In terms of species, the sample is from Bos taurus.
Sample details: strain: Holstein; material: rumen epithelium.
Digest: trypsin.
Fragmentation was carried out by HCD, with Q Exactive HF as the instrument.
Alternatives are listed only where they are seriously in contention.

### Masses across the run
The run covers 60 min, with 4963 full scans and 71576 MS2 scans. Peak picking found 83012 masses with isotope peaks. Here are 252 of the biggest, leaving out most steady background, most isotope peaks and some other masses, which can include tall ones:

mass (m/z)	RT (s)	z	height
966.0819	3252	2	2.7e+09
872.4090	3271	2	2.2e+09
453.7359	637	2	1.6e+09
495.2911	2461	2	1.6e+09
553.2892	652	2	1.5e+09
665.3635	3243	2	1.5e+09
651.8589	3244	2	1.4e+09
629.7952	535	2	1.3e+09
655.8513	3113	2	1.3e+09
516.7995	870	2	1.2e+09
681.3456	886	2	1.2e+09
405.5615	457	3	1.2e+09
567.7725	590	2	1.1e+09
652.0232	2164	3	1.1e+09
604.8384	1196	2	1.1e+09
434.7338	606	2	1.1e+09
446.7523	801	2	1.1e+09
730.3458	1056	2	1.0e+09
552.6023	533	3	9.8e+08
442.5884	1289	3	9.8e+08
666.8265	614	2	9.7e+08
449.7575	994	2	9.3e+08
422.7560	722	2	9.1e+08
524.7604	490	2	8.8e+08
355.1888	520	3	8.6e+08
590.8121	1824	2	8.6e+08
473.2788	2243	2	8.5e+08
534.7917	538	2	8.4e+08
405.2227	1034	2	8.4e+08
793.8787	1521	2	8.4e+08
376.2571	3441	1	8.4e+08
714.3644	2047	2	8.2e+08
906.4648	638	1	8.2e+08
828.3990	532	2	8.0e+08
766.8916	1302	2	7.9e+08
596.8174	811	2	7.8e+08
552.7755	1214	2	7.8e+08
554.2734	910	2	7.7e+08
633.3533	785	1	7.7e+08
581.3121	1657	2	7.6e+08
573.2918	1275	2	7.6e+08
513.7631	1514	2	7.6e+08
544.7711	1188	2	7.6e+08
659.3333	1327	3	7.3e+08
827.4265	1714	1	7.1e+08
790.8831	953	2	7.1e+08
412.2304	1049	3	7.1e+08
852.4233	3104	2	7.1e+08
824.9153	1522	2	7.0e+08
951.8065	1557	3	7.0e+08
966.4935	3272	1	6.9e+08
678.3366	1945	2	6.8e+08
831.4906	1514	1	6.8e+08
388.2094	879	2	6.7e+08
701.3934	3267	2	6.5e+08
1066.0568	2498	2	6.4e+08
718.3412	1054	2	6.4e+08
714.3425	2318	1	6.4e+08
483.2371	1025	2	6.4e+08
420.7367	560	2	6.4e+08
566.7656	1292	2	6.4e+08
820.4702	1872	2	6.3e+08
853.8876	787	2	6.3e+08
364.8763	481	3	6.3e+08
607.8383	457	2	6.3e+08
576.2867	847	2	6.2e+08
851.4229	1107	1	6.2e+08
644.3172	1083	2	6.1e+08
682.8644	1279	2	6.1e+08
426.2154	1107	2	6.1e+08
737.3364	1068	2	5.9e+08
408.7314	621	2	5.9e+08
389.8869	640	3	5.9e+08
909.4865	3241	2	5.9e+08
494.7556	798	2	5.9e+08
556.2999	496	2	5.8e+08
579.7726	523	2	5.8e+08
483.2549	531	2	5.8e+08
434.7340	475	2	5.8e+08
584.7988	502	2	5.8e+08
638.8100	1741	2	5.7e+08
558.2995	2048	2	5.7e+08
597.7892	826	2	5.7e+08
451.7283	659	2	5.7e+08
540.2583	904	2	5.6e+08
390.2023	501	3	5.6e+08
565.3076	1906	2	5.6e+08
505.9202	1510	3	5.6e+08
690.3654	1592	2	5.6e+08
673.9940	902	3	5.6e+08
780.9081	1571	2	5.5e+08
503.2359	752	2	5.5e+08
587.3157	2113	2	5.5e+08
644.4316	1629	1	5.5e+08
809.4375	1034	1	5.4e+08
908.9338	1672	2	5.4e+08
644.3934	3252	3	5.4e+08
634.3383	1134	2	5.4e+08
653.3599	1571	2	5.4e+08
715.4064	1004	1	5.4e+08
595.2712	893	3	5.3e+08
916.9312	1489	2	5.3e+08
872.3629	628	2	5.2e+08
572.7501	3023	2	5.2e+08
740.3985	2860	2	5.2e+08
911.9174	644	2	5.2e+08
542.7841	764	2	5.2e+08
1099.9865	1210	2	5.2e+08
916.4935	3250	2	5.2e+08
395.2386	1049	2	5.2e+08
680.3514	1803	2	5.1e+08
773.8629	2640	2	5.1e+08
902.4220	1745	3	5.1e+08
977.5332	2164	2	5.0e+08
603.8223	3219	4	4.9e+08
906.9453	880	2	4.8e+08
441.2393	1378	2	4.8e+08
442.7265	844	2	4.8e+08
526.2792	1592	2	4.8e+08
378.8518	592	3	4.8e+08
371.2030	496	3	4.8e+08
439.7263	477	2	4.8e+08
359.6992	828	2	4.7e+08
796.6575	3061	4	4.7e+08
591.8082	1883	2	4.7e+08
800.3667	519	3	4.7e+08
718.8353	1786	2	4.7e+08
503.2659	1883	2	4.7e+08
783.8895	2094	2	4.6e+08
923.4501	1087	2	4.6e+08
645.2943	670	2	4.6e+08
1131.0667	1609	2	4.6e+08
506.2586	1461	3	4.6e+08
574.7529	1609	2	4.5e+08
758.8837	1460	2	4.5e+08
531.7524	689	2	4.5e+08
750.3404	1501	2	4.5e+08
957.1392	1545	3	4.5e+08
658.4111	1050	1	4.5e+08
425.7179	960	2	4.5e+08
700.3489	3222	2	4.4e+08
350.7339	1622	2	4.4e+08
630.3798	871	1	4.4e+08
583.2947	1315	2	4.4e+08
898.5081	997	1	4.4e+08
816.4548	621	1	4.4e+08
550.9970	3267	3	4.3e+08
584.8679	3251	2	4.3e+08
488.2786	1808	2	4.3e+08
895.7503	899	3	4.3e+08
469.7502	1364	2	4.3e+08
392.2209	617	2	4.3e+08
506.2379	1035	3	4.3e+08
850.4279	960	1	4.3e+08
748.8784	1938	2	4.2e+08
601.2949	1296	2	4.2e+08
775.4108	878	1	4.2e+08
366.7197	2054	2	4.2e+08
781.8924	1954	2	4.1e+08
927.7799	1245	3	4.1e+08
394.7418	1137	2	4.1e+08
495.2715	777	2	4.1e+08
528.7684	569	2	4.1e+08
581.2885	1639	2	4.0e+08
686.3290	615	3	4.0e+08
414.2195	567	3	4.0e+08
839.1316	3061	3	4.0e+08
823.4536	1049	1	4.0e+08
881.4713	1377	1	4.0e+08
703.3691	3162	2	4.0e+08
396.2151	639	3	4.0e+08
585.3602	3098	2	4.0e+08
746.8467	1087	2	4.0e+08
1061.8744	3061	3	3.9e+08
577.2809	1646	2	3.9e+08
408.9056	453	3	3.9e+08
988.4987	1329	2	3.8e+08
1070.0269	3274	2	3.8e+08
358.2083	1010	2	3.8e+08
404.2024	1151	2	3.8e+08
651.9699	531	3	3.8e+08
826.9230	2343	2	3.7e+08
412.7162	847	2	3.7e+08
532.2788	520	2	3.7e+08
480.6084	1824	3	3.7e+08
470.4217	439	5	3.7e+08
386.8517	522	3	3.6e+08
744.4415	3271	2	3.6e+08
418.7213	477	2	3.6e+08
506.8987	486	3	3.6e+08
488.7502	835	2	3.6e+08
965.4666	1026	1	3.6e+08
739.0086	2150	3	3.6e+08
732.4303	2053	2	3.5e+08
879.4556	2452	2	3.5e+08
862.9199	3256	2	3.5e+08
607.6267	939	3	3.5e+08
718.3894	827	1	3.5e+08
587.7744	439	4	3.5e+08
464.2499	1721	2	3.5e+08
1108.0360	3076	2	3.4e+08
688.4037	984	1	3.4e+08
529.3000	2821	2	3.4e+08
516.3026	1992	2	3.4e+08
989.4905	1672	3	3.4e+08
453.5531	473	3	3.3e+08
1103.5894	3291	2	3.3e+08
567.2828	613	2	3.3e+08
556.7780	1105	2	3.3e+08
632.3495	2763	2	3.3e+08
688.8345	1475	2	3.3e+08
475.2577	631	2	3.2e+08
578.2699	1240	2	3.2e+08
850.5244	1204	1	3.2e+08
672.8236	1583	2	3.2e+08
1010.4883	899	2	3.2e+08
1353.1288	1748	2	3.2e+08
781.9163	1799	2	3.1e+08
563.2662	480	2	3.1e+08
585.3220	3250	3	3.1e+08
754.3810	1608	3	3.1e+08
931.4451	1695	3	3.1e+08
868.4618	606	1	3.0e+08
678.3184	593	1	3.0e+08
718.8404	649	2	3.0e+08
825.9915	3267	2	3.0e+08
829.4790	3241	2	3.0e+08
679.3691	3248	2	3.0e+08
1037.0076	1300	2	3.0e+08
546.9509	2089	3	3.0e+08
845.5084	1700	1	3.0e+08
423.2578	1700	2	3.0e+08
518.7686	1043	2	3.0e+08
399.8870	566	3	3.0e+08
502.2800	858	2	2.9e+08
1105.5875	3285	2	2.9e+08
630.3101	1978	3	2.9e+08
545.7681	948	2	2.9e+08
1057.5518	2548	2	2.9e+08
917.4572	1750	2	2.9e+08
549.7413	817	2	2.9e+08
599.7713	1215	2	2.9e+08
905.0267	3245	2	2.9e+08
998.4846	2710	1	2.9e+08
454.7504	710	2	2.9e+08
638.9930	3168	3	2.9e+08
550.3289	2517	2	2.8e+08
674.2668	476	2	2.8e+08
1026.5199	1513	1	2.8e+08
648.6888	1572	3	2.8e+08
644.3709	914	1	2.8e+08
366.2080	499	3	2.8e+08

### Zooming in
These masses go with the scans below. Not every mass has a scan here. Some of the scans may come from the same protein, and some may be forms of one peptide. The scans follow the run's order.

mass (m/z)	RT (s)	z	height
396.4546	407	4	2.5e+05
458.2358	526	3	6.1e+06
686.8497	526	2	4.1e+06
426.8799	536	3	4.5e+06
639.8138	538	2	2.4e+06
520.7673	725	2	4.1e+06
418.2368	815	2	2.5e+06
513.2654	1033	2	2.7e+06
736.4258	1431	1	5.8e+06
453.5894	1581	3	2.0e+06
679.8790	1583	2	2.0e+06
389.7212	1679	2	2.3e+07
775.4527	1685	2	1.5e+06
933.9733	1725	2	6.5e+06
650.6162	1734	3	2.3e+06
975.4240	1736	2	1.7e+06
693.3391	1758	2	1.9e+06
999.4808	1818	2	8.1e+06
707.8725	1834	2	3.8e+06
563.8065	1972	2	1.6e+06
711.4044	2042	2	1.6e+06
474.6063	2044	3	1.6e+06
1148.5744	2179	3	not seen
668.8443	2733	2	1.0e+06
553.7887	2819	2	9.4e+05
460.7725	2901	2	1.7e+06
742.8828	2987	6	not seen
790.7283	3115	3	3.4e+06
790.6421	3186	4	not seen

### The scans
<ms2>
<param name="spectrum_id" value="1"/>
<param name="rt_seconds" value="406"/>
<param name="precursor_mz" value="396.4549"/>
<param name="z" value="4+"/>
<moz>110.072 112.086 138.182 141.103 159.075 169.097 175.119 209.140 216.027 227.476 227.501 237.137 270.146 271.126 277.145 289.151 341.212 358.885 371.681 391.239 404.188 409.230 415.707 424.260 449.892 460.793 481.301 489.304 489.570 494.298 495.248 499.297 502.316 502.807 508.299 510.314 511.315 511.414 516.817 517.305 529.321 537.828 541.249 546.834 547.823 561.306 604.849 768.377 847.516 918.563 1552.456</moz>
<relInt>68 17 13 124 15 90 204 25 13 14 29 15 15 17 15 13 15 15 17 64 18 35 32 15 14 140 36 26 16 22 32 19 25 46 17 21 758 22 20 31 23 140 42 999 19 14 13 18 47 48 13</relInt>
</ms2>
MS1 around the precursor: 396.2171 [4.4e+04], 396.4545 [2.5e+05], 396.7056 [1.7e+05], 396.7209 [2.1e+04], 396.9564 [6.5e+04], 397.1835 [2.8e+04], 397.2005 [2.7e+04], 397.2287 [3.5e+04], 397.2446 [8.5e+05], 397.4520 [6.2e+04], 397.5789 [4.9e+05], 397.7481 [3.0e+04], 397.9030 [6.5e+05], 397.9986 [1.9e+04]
Fragment annotation: y1 175.119, y3 404.188, y4 541.249, y4^2+ 271.126, y6 768.377, y12^3+ 495.248, b2 237.137, a2 209.140, immonium H 110.072, immonium R-NH3 112.086
Best hit: VHRPSTHNLHNDR
Est. probability: 0.90
Other candidates: none
Protein: Katanin p60 ATPase-containing subunit A1 (KATNA1, E1BH39)

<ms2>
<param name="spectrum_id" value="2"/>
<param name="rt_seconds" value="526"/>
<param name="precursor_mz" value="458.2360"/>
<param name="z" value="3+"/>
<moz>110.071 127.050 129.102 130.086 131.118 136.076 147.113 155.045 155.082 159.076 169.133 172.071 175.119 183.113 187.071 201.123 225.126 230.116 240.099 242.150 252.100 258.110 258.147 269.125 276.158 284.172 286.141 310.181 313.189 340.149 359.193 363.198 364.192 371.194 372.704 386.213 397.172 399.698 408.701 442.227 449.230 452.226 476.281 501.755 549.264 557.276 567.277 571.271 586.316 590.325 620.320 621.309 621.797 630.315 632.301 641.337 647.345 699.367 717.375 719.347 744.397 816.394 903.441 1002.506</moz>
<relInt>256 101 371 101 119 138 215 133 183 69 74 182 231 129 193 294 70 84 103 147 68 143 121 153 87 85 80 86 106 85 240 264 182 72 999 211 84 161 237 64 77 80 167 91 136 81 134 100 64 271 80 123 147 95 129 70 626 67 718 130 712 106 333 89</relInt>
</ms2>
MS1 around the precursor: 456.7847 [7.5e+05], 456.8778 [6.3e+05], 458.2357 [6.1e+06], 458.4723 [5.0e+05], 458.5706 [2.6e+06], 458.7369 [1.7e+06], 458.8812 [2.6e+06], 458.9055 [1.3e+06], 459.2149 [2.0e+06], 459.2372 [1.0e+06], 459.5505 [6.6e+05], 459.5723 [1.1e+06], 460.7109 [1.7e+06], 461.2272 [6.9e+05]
Fragment annotation: y1 147.113, y2 276.158, y5 620.320, y6 717.375, y6^2+ 359.193, y8 903.441, y8^2+ 452.226, y9 1002.506, y9^2+ 501.755, y11^2+ 630.315, b2 242.150, b3 371.194, y1-H2O 129.102, y1-NH3 130.086, y2-H2O 258.147, y6-H2O 699.367, y10-H2O^2+ 557.276, y11-H2O^2+ 621.309, y11-NH3^2+ 621.797, b2-NH3 225.126, internal EVG 286.141, internal PSK 313.189, internal EPSK 442.227, internal PSKEE 571.271
Best hit: IQEVGEPSKEEK
Est. probability: 0.99
Other candidates: none
Protein: Translocation protein SEC62 (SEC62, F1MUP3)

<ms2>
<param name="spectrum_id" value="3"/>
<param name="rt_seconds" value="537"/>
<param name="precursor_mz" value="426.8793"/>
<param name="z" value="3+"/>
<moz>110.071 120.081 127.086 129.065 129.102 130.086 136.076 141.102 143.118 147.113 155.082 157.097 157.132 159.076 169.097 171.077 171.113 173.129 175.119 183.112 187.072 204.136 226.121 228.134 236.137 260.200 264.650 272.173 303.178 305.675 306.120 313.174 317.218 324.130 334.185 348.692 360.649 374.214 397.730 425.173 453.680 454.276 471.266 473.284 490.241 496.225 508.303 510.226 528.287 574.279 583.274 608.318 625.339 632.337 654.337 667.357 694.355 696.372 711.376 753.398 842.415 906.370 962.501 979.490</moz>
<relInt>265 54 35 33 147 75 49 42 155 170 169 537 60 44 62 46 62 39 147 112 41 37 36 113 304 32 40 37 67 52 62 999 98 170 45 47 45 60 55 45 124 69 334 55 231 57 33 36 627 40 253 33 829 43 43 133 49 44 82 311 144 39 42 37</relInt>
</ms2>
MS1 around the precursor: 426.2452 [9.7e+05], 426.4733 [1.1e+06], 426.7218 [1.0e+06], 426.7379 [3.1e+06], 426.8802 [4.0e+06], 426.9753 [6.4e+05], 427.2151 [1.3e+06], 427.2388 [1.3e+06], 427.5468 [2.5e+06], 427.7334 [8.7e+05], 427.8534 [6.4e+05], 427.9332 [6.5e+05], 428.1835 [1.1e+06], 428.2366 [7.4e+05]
Fragment annotation: y1 147.113, y2 260.200, y3 317.218, y4 454.276, y6 711.376, y7 842.415, y8 979.490, y8^2+ 490.241, y10^2+ 583.274, b2 171.113, b9^2+ 510.226, y1-H2O 129.102, y1-NH3 130.086, y6-NH3 694.355, y10-H2O^2+ 574.279, a2 143.118, internal GEH-H2O 306.120, internal GEH 324.130, immonium H 110.071
Best hit: IGEHMQEHGIK
Est. probability: 0.99
Other candidates: none
Protein: Thioredoxin reductase 1, cytoplasmic (TXNRD1, O62768)

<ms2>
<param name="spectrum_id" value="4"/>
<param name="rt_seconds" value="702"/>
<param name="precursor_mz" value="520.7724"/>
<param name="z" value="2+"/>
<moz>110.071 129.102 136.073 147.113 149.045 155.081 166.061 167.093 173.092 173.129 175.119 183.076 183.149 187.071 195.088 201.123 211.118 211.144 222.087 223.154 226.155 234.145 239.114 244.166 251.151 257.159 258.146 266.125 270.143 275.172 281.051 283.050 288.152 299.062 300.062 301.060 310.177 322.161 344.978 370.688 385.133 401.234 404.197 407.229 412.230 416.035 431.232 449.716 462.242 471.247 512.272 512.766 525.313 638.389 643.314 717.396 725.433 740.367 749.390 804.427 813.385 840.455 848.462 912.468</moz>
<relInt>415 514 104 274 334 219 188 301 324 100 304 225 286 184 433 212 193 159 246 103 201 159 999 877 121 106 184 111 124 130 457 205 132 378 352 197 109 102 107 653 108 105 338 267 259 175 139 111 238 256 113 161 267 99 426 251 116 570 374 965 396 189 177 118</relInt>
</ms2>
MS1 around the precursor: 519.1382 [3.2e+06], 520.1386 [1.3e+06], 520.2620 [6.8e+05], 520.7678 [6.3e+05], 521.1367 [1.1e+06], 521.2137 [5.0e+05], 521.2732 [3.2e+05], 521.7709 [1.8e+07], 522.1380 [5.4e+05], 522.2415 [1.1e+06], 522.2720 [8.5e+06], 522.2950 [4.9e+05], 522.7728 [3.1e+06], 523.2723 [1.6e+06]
Fragment annotation: y1 147.113, y2 275.172, y3 412.230, y4 525.313, y5 638.389, y6 725.433, y7 840.455, y1-H2O 129.102, y2-H2O 257.159, y2-NH3 258.146, b2-H2O 183.076, b4-H2O 385.133, a2 173.092, immonium H 110.071
Best hit: EADSILHQK
Est. probability: 0.99
Other candidates: none
Protein: Transmembrane protease serine (LOC518437, E1BJM8)

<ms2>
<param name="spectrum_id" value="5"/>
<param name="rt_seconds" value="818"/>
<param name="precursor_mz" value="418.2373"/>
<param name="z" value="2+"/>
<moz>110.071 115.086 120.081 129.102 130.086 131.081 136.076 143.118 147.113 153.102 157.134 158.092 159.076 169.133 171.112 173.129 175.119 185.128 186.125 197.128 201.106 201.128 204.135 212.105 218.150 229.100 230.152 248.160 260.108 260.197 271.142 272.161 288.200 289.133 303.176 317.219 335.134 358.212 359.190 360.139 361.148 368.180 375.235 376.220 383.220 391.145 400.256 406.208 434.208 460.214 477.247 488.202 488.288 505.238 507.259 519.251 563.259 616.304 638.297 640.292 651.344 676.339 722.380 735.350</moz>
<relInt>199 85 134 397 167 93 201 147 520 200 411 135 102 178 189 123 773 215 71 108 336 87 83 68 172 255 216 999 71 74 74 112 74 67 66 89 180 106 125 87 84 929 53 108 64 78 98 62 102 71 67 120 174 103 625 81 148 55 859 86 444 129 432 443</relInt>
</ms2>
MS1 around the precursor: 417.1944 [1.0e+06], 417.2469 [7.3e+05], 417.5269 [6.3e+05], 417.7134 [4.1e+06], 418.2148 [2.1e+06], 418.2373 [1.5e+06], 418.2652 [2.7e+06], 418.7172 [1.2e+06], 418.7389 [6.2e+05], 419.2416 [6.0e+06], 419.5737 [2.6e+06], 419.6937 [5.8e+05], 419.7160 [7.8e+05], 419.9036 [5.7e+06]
Fragment annotation: y1 147.113, y2 218.150, y3 317.219, y5 488.288, y6 651.344, y7 722.380, b2 185.128, b5 519.251, y1-H2O 129.102, y1-NH3 130.086, a2 157.134, internal GNV 271.142, internal YGN 335.134, immonium Y 136.076
Best hit: IAYGNVAK
Est. probability: 0.99
Other candidates: none
Protein: Transmembrane protease serine (LOC518437, E1BJM8)

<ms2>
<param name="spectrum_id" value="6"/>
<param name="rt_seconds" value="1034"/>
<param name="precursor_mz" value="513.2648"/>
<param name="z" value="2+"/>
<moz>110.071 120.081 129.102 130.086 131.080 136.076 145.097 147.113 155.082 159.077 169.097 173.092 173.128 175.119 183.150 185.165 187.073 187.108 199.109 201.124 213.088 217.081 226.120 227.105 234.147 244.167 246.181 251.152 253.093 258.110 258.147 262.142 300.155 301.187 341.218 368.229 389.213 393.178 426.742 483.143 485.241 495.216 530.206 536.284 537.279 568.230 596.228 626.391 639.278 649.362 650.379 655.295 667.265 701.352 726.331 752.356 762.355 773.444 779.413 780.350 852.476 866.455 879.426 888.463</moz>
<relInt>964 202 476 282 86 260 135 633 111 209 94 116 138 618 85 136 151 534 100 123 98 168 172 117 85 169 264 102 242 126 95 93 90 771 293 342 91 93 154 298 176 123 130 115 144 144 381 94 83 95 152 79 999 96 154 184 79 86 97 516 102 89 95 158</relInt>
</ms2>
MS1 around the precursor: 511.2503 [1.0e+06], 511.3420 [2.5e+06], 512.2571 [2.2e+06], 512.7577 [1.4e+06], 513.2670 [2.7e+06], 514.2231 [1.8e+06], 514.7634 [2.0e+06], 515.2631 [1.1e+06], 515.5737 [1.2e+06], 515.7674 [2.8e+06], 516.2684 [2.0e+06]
Fragment annotation: y1 147.113, y2 246.181, y7 773.444, y8 888.463, b2 253.093, b4 483.143, b5 596.228, b6 667.265, b7 780.350, b8 879.426, y1-H2O 129.102, y1-NH3 130.086, b7-H2O 762.355, a7 752.356, internal DIA 300.155, immonium H 110.071
Best hit: HDDDIALVK
Est. probability: 0.99
Other candidates: none
Protein: Transmembrane protease serine (LOC518437, E1BJM8)

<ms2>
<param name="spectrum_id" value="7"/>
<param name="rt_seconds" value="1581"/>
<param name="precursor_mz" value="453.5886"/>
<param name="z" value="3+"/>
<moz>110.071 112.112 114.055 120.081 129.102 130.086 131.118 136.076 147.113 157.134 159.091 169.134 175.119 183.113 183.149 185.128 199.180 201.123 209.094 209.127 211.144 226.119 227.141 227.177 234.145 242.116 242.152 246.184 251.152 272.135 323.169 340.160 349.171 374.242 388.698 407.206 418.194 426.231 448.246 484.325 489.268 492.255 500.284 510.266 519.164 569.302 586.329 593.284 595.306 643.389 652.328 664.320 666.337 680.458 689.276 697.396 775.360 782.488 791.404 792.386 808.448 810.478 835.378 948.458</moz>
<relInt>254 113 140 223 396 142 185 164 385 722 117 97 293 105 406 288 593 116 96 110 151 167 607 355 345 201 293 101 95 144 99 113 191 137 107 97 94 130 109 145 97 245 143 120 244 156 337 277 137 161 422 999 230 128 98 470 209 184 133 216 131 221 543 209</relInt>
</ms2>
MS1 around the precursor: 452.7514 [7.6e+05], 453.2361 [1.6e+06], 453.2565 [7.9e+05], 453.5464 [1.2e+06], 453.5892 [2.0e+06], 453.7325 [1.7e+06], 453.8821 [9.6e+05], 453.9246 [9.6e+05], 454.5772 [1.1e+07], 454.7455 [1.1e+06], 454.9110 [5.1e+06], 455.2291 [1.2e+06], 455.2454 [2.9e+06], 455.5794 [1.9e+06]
Fragment annotation: y1 147.113, y7 835.378, y7^2+ 418.194, y8 948.458, b2 185.128, y1-H2O 129.102, y1-NH3 130.086, y4-H2O 500.284, a2 157.134
Best hit: AILLISDDDKQK
Est. probability: 0.90
Other candidates: none
Protein: Gasdermin C (GSDMC, Q2KJ26)

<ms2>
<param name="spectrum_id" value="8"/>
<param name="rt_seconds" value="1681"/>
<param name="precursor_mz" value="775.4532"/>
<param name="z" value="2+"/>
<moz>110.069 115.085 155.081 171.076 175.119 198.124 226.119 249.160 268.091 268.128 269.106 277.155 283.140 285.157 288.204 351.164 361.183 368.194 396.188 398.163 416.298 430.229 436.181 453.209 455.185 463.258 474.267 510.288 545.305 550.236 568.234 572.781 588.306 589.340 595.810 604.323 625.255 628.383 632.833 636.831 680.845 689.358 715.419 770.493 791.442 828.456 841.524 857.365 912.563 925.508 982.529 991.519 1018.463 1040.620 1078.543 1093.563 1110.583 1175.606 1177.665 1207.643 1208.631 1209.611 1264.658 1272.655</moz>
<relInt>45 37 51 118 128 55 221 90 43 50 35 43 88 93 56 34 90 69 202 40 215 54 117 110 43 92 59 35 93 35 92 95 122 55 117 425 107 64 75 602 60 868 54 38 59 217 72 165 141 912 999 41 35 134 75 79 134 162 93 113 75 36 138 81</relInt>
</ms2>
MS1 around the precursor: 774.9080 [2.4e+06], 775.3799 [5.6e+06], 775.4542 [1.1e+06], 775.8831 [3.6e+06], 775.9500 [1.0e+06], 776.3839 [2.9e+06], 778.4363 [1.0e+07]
Fragment annotation: y1 175.119, y2 288.204, y7 770.493, y8 841.524, y9 912.563, y10 1040.620, y11 1177.665, y11^2+ 589.340, b4 510.288, immonium H 110.069
Best hit: KLMHQAALLGQALR
Est. probability: 0.90
Other candidates: none
Protein: Thioredoxin reductase 1, cytoplasmic (TXNRD1, O62768)

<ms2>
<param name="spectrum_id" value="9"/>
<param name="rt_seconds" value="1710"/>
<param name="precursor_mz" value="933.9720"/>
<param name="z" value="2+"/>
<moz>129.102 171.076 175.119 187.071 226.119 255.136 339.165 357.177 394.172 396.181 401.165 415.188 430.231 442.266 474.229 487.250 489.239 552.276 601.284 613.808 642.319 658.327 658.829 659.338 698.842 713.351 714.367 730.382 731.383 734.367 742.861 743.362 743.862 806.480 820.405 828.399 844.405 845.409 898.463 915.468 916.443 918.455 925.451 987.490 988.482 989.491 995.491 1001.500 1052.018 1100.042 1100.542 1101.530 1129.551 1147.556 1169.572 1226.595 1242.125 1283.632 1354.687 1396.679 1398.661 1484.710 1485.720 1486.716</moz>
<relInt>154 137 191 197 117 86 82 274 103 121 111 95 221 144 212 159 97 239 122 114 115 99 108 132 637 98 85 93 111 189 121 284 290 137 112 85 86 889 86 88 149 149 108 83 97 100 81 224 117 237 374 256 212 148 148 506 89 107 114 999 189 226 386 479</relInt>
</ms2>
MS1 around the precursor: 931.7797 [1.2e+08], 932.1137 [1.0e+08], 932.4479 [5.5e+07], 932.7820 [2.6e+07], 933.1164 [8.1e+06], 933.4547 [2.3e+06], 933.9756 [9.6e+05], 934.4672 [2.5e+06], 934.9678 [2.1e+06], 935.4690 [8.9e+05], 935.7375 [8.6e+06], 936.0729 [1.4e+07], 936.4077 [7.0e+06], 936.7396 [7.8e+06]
Fragment annotation: y1 175.119, y8 898.463, p-NH3^2+ 925.451
Best hit: KVTYENAYGEFVGPHR
Est. probability: 0.60
Other candidates: C(+57.02)GIFAYLNYHVPRTR 0.05; other 0.35
Protein: Thioredoxin reductase 1, cytoplasmic (TXNRD1, O62768), if the peptide is right
Likely co-fragmented peptide: VEGDLKGPEVDIEGPEGK, 2+, precursor 934.47. Ions: b4 401.165, y4 430.231, y5 487.250, y8 844.405, y11 1169.572, y12 1226.595, y13 1354.687

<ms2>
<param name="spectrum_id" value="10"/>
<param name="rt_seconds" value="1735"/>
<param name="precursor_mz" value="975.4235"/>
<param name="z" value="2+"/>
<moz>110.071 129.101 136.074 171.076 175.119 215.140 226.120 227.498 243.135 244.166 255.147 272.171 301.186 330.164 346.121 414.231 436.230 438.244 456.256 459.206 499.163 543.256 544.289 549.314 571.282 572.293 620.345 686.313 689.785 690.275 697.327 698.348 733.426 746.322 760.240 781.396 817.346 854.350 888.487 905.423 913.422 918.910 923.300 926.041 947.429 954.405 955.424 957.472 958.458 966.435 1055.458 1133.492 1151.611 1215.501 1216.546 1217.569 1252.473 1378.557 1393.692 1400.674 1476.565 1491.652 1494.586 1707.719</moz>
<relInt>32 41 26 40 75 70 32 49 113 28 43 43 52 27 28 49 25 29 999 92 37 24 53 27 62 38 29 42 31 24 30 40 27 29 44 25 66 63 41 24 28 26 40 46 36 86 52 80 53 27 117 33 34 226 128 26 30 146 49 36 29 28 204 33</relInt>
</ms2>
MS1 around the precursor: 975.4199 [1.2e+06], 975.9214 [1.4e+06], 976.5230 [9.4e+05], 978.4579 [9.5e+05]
Fragment annotation: y1 175.119, y2 272.171, y4 456.256, y5 571.282, y6 686.313, y7 817.346, y8 954.405, y9 1055.458, y10 1215.501, y11 1378.557, y11^2+ 689.785, y12 1491.652, y12^2+ 746.322, y14 1707.719, y14^2+ 854.350, b2 243.135, b4 459.206, b5 572.293, b9 1133.492, b11^2+ 690.275, b12 1494.586, y2-NH3 255.147, y4-H2O 438.244, b12-H2O 1476.565, a2 215.140, p-H2O^2+ 966.435, internal TDL 330.164, internal HMDD 499.163, immonium H 110.071, immonium Y 136.074
Best hit: LETDLYC(+57.02)THMDDPSPR
Est. probability: 0.99
Other candidates: none
Protein: Carbonic anhydrase (CA12, F1MPL2)

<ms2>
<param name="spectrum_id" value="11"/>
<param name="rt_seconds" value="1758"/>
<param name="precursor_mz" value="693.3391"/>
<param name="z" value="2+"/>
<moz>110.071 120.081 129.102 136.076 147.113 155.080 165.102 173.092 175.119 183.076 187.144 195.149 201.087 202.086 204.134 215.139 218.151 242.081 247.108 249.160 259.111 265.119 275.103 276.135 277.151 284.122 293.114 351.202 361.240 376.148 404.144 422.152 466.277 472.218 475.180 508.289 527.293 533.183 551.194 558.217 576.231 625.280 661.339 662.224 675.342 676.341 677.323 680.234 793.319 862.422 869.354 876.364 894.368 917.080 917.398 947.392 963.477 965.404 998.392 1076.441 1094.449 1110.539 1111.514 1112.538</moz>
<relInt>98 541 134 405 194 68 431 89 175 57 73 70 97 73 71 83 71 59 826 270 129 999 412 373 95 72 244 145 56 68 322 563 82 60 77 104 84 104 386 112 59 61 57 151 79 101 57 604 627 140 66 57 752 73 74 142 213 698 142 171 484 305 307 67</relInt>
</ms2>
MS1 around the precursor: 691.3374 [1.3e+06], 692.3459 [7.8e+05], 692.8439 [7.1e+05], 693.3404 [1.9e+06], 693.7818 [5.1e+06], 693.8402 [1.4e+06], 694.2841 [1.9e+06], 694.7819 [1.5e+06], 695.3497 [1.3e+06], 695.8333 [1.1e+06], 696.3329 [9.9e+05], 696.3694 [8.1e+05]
Fragment annotation: y1 147.113, y3 361.240, y6 661.339, y8 862.422, y9 963.477, y10 1110.539, b2 276.135, y1-H2O 129.102, b2-NH3 259.111, immonium F 120.081
Best hit: FQFTSNNADTIK
Est. probability: 0.90
Other candidates: none
Protein: Transmembrane protease serine (LOC518437, E1BJM8)

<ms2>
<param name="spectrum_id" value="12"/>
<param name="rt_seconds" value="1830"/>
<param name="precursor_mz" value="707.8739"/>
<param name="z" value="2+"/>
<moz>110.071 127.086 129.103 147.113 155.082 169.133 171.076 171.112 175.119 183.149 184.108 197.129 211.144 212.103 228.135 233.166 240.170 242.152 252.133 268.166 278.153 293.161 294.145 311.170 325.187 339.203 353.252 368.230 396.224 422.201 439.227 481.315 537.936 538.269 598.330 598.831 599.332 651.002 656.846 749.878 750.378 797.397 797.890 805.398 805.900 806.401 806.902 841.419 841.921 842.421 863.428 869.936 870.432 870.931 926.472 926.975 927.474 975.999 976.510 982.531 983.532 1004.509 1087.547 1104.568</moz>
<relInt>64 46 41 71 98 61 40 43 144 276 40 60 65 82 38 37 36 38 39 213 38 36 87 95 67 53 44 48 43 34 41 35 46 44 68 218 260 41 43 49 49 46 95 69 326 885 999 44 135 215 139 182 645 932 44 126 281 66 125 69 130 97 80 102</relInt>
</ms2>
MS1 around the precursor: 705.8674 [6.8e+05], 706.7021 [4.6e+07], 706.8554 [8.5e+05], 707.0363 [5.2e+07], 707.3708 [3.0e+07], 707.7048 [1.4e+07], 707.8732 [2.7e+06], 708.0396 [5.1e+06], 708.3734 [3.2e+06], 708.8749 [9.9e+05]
Fragment annotation: y1 147.113, y2 278.153, y7 863.428, y8 976.510, y9 1104.568, b2 212.103, b3 311.170, b4 439.227, y1-H2O 129.103, y9-NH3 1087.547, b3-H2O 293.161, b3-NH3 294.145, b4-NH3 422.201, b7-NH3 750.378, a2 184.108
Best hit: NPVQISQEQLMK
Est. probability: 0.90
Other candidates: none
Protein: Carbonic anhydrase (CA12, F1MPL2)

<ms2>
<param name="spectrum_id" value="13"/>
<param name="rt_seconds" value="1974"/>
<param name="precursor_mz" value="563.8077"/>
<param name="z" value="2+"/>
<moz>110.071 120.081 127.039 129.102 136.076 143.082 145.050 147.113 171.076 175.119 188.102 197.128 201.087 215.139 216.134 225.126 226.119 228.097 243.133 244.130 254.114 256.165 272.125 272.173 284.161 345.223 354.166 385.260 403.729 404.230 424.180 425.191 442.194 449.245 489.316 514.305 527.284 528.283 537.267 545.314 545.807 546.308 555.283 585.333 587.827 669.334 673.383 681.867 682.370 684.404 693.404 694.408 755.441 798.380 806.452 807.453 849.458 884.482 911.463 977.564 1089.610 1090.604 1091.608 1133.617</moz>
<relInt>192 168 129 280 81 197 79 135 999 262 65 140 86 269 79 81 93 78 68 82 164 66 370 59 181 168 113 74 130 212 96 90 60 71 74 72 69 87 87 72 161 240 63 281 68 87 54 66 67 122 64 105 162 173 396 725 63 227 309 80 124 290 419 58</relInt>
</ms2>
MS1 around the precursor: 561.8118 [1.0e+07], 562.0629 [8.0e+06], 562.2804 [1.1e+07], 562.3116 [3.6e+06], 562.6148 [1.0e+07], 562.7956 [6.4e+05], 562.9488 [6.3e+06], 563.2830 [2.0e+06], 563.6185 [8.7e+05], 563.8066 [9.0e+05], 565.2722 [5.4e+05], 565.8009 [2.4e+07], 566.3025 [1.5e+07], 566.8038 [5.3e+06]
Fragment annotation: y1 175.119, y2 272.173, y3 385.260, y4 514.305, y5 585.333, y6 684.404, y7 755.441, y8 884.482, b2 243.133, y5-H2O^2+ 284.161, b2-H2O 225.126, b3-H2O 354.166, a2 215.139
Best hit: EIEAVAELPR
Est. probability: 0.99
Other candidates: none
Protein: Gasdermin C (GSDMC, Q2KJ26)

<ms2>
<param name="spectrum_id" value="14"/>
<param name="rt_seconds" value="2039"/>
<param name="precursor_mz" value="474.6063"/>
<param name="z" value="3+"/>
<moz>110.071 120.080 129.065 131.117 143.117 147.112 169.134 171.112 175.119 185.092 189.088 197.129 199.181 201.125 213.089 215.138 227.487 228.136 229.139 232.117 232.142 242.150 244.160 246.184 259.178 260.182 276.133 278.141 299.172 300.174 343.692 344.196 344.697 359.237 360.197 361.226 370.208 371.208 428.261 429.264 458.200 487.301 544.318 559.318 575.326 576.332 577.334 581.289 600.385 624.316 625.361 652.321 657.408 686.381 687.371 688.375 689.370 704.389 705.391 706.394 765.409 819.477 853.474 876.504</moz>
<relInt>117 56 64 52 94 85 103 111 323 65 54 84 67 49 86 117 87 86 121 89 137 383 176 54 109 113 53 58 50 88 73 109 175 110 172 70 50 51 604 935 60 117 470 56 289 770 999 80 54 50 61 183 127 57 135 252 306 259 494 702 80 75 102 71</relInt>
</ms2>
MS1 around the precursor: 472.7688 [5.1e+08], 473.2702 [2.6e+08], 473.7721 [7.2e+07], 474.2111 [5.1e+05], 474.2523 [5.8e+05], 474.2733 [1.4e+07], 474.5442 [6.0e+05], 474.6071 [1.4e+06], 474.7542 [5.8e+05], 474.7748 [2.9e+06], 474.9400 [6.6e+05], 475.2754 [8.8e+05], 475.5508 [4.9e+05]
Fragment annotation: y1 175.119, y3 359.237, y4 487.301, y5 544.318, y6 657.408, b5 581.289, b6 652.321, b7 765.409, immonium H 110.071
Best hit: LMHQAALLGQALR
Est. probability: 0.90
Other candidates: none
Protein: Thioredoxin reductase 1, cytoplasmic (TXNRD1, O62768)

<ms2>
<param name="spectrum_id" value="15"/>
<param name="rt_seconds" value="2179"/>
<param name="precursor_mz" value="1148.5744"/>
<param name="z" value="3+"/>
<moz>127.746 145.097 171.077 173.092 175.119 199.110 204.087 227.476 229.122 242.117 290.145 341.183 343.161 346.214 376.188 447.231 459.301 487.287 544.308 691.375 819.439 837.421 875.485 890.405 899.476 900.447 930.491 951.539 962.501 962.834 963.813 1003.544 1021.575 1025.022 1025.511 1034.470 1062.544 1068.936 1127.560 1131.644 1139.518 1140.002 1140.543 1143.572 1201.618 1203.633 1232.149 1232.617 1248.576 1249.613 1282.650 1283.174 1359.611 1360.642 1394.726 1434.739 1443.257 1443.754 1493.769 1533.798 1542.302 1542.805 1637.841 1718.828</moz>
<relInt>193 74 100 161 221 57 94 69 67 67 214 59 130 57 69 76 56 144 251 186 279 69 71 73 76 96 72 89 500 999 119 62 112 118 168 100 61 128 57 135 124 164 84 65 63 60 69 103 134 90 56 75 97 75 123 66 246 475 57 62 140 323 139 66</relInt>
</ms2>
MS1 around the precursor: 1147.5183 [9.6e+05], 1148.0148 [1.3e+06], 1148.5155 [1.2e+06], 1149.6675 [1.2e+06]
Fragment annotation: y1 175.119, y2 290.145, y15 1637.841, y15^2+ 819.439, y19^2+ 1025.022, y29^2+ 1493.769, y30^2+ 1542.302, b2 173.092, b3-H2O 242.117, b4-H2O 343.161, b14-NH3 1249.613, a2 145.097, y30^2+ M+1 1542.805
Best hit: TASTPTPPQTGGGLEPQAN(+0.98)GETPQVAVVVRPDDR
Est. probability: 0.55
Other candidates: other 0.45
Protein: Eukaryotic translation initiation factor 4 gamma 1 (EIF4G1, F1MX04), if the peptide is right

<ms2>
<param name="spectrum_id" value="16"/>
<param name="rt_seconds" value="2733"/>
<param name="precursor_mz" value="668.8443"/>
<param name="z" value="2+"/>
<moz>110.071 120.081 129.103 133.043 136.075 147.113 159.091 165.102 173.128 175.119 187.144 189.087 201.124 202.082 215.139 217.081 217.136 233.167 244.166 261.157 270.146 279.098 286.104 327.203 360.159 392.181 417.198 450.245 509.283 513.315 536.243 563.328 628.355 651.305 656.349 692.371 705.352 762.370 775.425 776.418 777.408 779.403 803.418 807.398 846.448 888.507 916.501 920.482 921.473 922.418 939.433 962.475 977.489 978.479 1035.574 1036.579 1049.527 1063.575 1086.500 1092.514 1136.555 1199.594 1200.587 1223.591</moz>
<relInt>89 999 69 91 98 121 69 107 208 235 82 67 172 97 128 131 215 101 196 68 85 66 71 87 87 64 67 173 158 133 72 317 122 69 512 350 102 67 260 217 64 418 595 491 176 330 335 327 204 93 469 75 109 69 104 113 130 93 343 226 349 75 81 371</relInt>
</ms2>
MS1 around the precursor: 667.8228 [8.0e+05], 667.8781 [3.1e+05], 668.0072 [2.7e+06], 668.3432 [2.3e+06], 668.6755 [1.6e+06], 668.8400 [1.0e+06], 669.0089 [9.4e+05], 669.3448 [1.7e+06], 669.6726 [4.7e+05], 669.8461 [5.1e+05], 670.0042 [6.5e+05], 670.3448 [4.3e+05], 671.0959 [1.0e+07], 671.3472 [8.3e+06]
Fragment annotation: y1 175.119, y3 450.245, y4 563.328, y5 692.371, y6 807.398, y7 920.482, y8 1049.527, y9 1136.555, y10 1223.591, b2 201.124, b4 417.198, b3-H2O 270.146, a2 173.128, immonium F 120.081
Best hit: ISSEIDEIFQR
Est. probability: 0.99
Other candidates: none
Protein: Transmembrane protease serine (LOC518437, E1BJM8)
Likely co-fragmented peptide: RPPSAFFLFC(+57.02)SEYRPK, 3+, precursor 668.01. Ions: y1 147.113, y2 244.166, b5 509.283, b6 656.349, y6 779.403, b7 803.418, b8 916.501, y7 939.433, b9 1063.575, y8 1086.500

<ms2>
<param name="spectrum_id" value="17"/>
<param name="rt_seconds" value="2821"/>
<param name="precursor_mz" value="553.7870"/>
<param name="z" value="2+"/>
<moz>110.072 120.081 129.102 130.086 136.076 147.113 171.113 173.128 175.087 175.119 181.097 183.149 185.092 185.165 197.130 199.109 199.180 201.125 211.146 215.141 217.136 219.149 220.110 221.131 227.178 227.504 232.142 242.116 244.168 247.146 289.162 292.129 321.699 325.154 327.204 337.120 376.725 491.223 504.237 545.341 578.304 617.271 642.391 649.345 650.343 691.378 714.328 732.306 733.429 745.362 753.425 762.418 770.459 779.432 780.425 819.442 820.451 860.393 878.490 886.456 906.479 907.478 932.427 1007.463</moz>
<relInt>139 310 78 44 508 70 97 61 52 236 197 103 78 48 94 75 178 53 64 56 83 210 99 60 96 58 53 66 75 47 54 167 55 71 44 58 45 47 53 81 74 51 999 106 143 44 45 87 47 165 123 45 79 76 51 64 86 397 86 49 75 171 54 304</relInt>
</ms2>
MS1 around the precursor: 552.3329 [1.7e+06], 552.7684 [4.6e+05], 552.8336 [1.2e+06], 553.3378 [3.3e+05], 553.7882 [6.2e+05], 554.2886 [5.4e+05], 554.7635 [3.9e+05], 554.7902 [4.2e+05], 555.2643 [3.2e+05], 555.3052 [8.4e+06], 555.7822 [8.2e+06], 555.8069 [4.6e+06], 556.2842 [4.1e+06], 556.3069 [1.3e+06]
Fragment annotation: y1 175.119, y2 232.142, y5 545.341, y6 642.391, y6^2+ 321.699, y7 770.459, b2 337.120, y7-NH3 753.425, y7-H2O^2+ 376.725, immonium Y 136.076
Best hit: (+42.01)-MYQPSILGR
Est. probability: 0.99
Other candidates: none
Protein: Transmembrane protease serine (LOC518437, E1BJM8)

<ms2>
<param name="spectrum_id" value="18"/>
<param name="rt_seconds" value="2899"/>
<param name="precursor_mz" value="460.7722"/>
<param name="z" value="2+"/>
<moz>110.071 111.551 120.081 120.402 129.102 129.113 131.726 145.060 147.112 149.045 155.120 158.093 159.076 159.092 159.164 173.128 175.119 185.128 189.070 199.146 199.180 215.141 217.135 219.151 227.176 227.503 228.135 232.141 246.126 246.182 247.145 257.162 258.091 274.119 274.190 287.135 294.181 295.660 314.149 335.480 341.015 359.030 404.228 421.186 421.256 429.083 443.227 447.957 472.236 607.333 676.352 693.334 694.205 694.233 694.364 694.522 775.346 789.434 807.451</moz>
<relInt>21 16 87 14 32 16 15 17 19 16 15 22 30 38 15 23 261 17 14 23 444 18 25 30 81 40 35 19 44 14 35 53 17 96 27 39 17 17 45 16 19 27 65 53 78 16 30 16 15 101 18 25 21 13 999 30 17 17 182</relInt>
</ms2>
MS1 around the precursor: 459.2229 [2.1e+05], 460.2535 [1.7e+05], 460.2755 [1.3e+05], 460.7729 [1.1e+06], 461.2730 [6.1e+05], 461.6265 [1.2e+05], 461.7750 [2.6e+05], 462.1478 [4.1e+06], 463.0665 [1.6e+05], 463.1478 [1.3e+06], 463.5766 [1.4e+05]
Fragment annotation: y1 175.119, y2 274.190, y3 421.256, y4 607.333, y5 694.364, y6 807.451, y6^2+ 404.228, b2 227.176, y1-NH3 158.093, y2-NH3 257.162, y4-NH3^2+ 295.660, y5-H2O 676.352, y6-H2O 789.434, a2 199.180, internal FV-CO 219.151, internal FV 247.145, internal SW 274.119, internal SWF 421.186, immonium F 120.081, immonium R 129.113, immonium W 159.092
Best hit: IISWFVR
Est. probability: 0.99
Other candidates: none
Protein: 1-acyl-sn-glycerol-3-phosphate acyltransferase (AGPAT2, A0AAA9SAV7)

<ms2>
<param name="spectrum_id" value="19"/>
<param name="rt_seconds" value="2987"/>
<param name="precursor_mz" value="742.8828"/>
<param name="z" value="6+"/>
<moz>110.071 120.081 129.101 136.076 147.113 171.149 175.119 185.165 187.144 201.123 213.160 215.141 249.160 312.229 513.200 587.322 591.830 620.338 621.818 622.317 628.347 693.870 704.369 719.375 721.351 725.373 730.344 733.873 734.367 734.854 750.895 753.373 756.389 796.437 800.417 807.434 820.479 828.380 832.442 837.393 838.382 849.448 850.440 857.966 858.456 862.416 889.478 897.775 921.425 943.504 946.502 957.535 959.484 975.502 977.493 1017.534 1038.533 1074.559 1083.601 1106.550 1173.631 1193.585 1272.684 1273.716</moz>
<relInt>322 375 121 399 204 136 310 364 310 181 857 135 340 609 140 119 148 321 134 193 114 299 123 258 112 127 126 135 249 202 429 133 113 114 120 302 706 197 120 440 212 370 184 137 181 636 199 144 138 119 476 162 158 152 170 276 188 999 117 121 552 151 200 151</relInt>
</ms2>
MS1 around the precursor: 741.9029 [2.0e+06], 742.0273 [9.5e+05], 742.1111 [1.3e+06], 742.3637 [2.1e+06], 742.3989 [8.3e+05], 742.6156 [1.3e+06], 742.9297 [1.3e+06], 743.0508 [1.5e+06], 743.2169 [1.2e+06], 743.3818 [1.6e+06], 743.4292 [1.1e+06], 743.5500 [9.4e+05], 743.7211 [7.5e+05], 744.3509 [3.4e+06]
Fragment annotation: y1 175.119, y8 820.479, y9 957.535, y11^2+ 591.830, y12^2+ 620.338, y13^2+ 693.870, y14^2+ 750.895, y15^2+ 807.434, y16^2+ 857.966, b6 753.373, b12^2+ 730.344, b14^2+ 837.393, y16-NH3^2+ 849.448, b14-H2O^2+ 828.380, a6 725.373, immonium H 110.071, immonium F 120.081
Best hit: ETAHWKPPPWNDVDPPKDTLVSNLTLNFGPQHPAAHGVLR
Est. probability: 0.90
Other candidates: none
Protein: NADH dehydrogenase [ubiquinone] iron-sulfur protein 2, mitochondrial (NDUFS2, P17694)

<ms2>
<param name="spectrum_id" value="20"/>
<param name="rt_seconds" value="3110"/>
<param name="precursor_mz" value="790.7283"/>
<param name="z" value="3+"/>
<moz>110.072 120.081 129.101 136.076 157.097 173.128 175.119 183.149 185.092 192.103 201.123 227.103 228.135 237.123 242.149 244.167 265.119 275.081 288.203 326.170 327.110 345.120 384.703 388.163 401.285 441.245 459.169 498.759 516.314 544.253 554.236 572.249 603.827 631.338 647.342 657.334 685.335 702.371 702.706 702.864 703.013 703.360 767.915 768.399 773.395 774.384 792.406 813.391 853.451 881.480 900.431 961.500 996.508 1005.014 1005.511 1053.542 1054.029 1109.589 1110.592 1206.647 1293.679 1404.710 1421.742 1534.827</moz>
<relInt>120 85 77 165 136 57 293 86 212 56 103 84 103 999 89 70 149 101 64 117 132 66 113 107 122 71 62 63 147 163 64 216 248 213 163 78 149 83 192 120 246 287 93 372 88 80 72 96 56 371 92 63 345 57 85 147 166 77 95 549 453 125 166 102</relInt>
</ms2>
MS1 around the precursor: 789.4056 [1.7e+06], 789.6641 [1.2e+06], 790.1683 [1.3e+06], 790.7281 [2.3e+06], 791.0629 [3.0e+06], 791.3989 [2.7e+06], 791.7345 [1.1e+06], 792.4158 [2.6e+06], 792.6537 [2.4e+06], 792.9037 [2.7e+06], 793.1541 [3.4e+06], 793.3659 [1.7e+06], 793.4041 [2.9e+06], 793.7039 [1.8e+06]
Fragment annotation: y1 175.119, y2 288.203, y3 401.285, y4 516.314, y5 631.338, y6 768.399, y6^2+ 384.703, y7 881.480, y7^2+ 441.245, y8 996.508, y8^2+ 498.759, y9 1109.589, y10 1206.647, y10^2+ 603.827, y11 1293.679, y11^2+ 647.342, y12 1421.742, y13 1534.827, y13^2+ 767.915, y17^2+ 961.500, y18^2+ 1005.014, y19^2+ 1053.542, b2 265.119, y12-NH3 1404.710, y12-H2O^2+ 702.371, y12-NH3^2+ 702.864, a2 237.123, internal PS-CO 157.097, internal PS 185.092, internal GGL 228.135, internal LQ 242.149, internal C(+57.02)GG 275.081, internal PID 326.170, internal C(+57.02)GGL 388.163, internal PSC(+57.02)GG 459.169, internal PSC(+57.02)GGL 572.249, immonium H 110.072, immonium Y 136.076, y18^2+ M+1 1005.511, y9 M+1 1110.592
Best hit: TYPSC(+57.02)GGLLQSPIDLHDDILR
Est. probability: 0.99
Other candidates: none
Protein: Carbonic anhydrase (CA12, F1MPL2)

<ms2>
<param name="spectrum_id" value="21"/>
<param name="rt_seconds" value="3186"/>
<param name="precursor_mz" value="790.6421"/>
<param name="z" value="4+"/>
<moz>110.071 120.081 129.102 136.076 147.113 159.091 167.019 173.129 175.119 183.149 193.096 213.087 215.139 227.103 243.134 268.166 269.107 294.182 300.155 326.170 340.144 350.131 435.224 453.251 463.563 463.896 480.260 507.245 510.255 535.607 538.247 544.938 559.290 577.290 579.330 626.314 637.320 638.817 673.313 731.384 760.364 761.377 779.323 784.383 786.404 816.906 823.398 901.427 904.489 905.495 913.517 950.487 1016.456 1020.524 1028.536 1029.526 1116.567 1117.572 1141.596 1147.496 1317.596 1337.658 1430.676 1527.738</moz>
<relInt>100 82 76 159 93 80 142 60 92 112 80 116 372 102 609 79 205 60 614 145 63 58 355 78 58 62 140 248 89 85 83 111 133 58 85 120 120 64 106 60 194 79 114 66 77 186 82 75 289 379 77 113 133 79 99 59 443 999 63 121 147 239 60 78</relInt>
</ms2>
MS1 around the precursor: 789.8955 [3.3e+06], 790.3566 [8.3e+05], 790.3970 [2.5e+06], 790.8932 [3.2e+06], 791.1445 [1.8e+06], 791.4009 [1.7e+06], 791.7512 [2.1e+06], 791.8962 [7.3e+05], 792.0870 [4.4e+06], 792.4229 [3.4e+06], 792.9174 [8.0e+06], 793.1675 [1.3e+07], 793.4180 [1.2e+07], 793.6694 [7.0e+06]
Fragment annotation: y1 147.113, y4 510.255, y6 786.404, y7 901.427, y8 1016.456, y9 1147.496, y11 1317.596, y12 1430.676, y13 1527.738, b2 269.107, b3 340.144, b6 673.313, b12^2+ 638.817, b14^2+ 760.364, b14^3+ 507.245, b15^2+ 816.906, b15^3+ 544.938, b16^3+ 577.290, b18^2+ 950.487, y1-H2O 129.102, internal PLG 268.166, internal DLP 326.170, immonium H 110.071, immonium F 120.081, immonium Y 136.076
Best hit: MHAAYVRPGGVHQDLPLGLMDDIYEFSK
Est. probability: 0.99
Other candidates: none
Protein: NADH dehydrogenase [ubiquinone] iron-sulfur protein 2, mitochondrial (NDUFS2, P17694)

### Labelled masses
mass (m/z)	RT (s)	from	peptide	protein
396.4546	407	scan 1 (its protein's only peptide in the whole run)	VHRPSTHNLHNDR	KATNA1 (rests on one peptide)
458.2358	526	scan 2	IQEVGEPSKEEK	SEC62
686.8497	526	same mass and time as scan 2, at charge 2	IQEVGEPSKEEK	SEC62
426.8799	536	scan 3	IGEHMQEHGIK	TXNRD1
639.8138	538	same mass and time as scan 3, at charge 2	IGEHMQEHGIK	TXNRD1
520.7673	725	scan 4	EADSILHQK	Transmembrane protease serine (E1BJM8)
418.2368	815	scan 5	IAYGNVAK	Transmembrane protease serine (E1BJM8)
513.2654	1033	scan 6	HDDDIALVK	Transmembrane protease serine (E1BJM8)
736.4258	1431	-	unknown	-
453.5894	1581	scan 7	AILLISDDDKQK	GSDMC
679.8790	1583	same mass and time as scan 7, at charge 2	AILLISDDDKQK	GSDMC
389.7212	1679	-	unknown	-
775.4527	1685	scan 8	KLMHQAALLGQALR	TXNRD1
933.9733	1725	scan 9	KVTYENAYGEFVGPHR (uncertain)	TXNRD1, if the peptide is right
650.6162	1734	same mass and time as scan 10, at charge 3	LETDLYC(+57.02)THMDDPSPR	CA12
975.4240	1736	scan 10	LETDLYC(+57.02)THMDDPSPR	CA12
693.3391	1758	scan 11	FQFTSNNADTIK	Transmembrane protease serine (E1BJM8)
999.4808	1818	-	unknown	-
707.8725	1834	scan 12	NPVQISQEQLMK	CA12
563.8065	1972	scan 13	EIEAVAELPR	GSDMC
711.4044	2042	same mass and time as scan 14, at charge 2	LMHQAALLGQALR	TXNRD1
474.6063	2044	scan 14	LMHQAALLGQALR	TXNRD1
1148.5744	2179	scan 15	TASTPTPPQTGGGLEPQAN(+0.98)GETPQVAVVVRPDDR (uncertain)	EIF4G1, if the peptide is right
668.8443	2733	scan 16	ISSEIDEIFQR	Transmembrane protease serine (E1BJM8)
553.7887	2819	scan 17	(+42.01)-MYQPSILGR	Transmembrane protease serine (E1BJM8)
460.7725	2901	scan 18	IISWFVR	AGPAT2
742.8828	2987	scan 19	ETAHWKPPPWNDVDPPKDTLVSNLTLNFGPQHPAAHGVLR	NDUFS2
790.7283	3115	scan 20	TYPSC(+57.02)GGLLQSPIDLHDDILR	CA12
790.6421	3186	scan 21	MHAAYVRPGGVHQDLPLGLMDDIYEFSK	NDUFS2

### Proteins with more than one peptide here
- Scans 3, 8 and 14: 3 peptides of Thioredoxin reductase 1, cytoplasmic (TXNRD1, O62768). These scans cover residues 68-81 and 236-246 of its 499 residues. Scan 9 may belong here too.
- Scans 4, 5, 6, 11, 16 and 17: 6 peptides of Transmembrane protease serine (LOC518437, E1BJM8). These scans cover residues 2-10, 81-91, 121-132, 134-142, 187-194 and 269-277 of its 418 residues.
- Scans 7 and 13: 2 peptides of Gasdermin C (GSDMC, Q2KJ26). These scans cover residues 228-239 and 309-318 of its 487 residues.
- Scans 10, 12 and 20: 3 peptides of Carbonic anhydrase (CA12, F1MPL2). These scans cover residues 46-66 and 241-268 of its 355 residues.
- Scans 19 and 21: 2 peptides of NADH dehydrogenase [ubiquinone] iron-sulfur protein 2, mitochondrial (NDUFS2, P17694). These scans cover residues 57-96 and 222-249 of its 463 residues.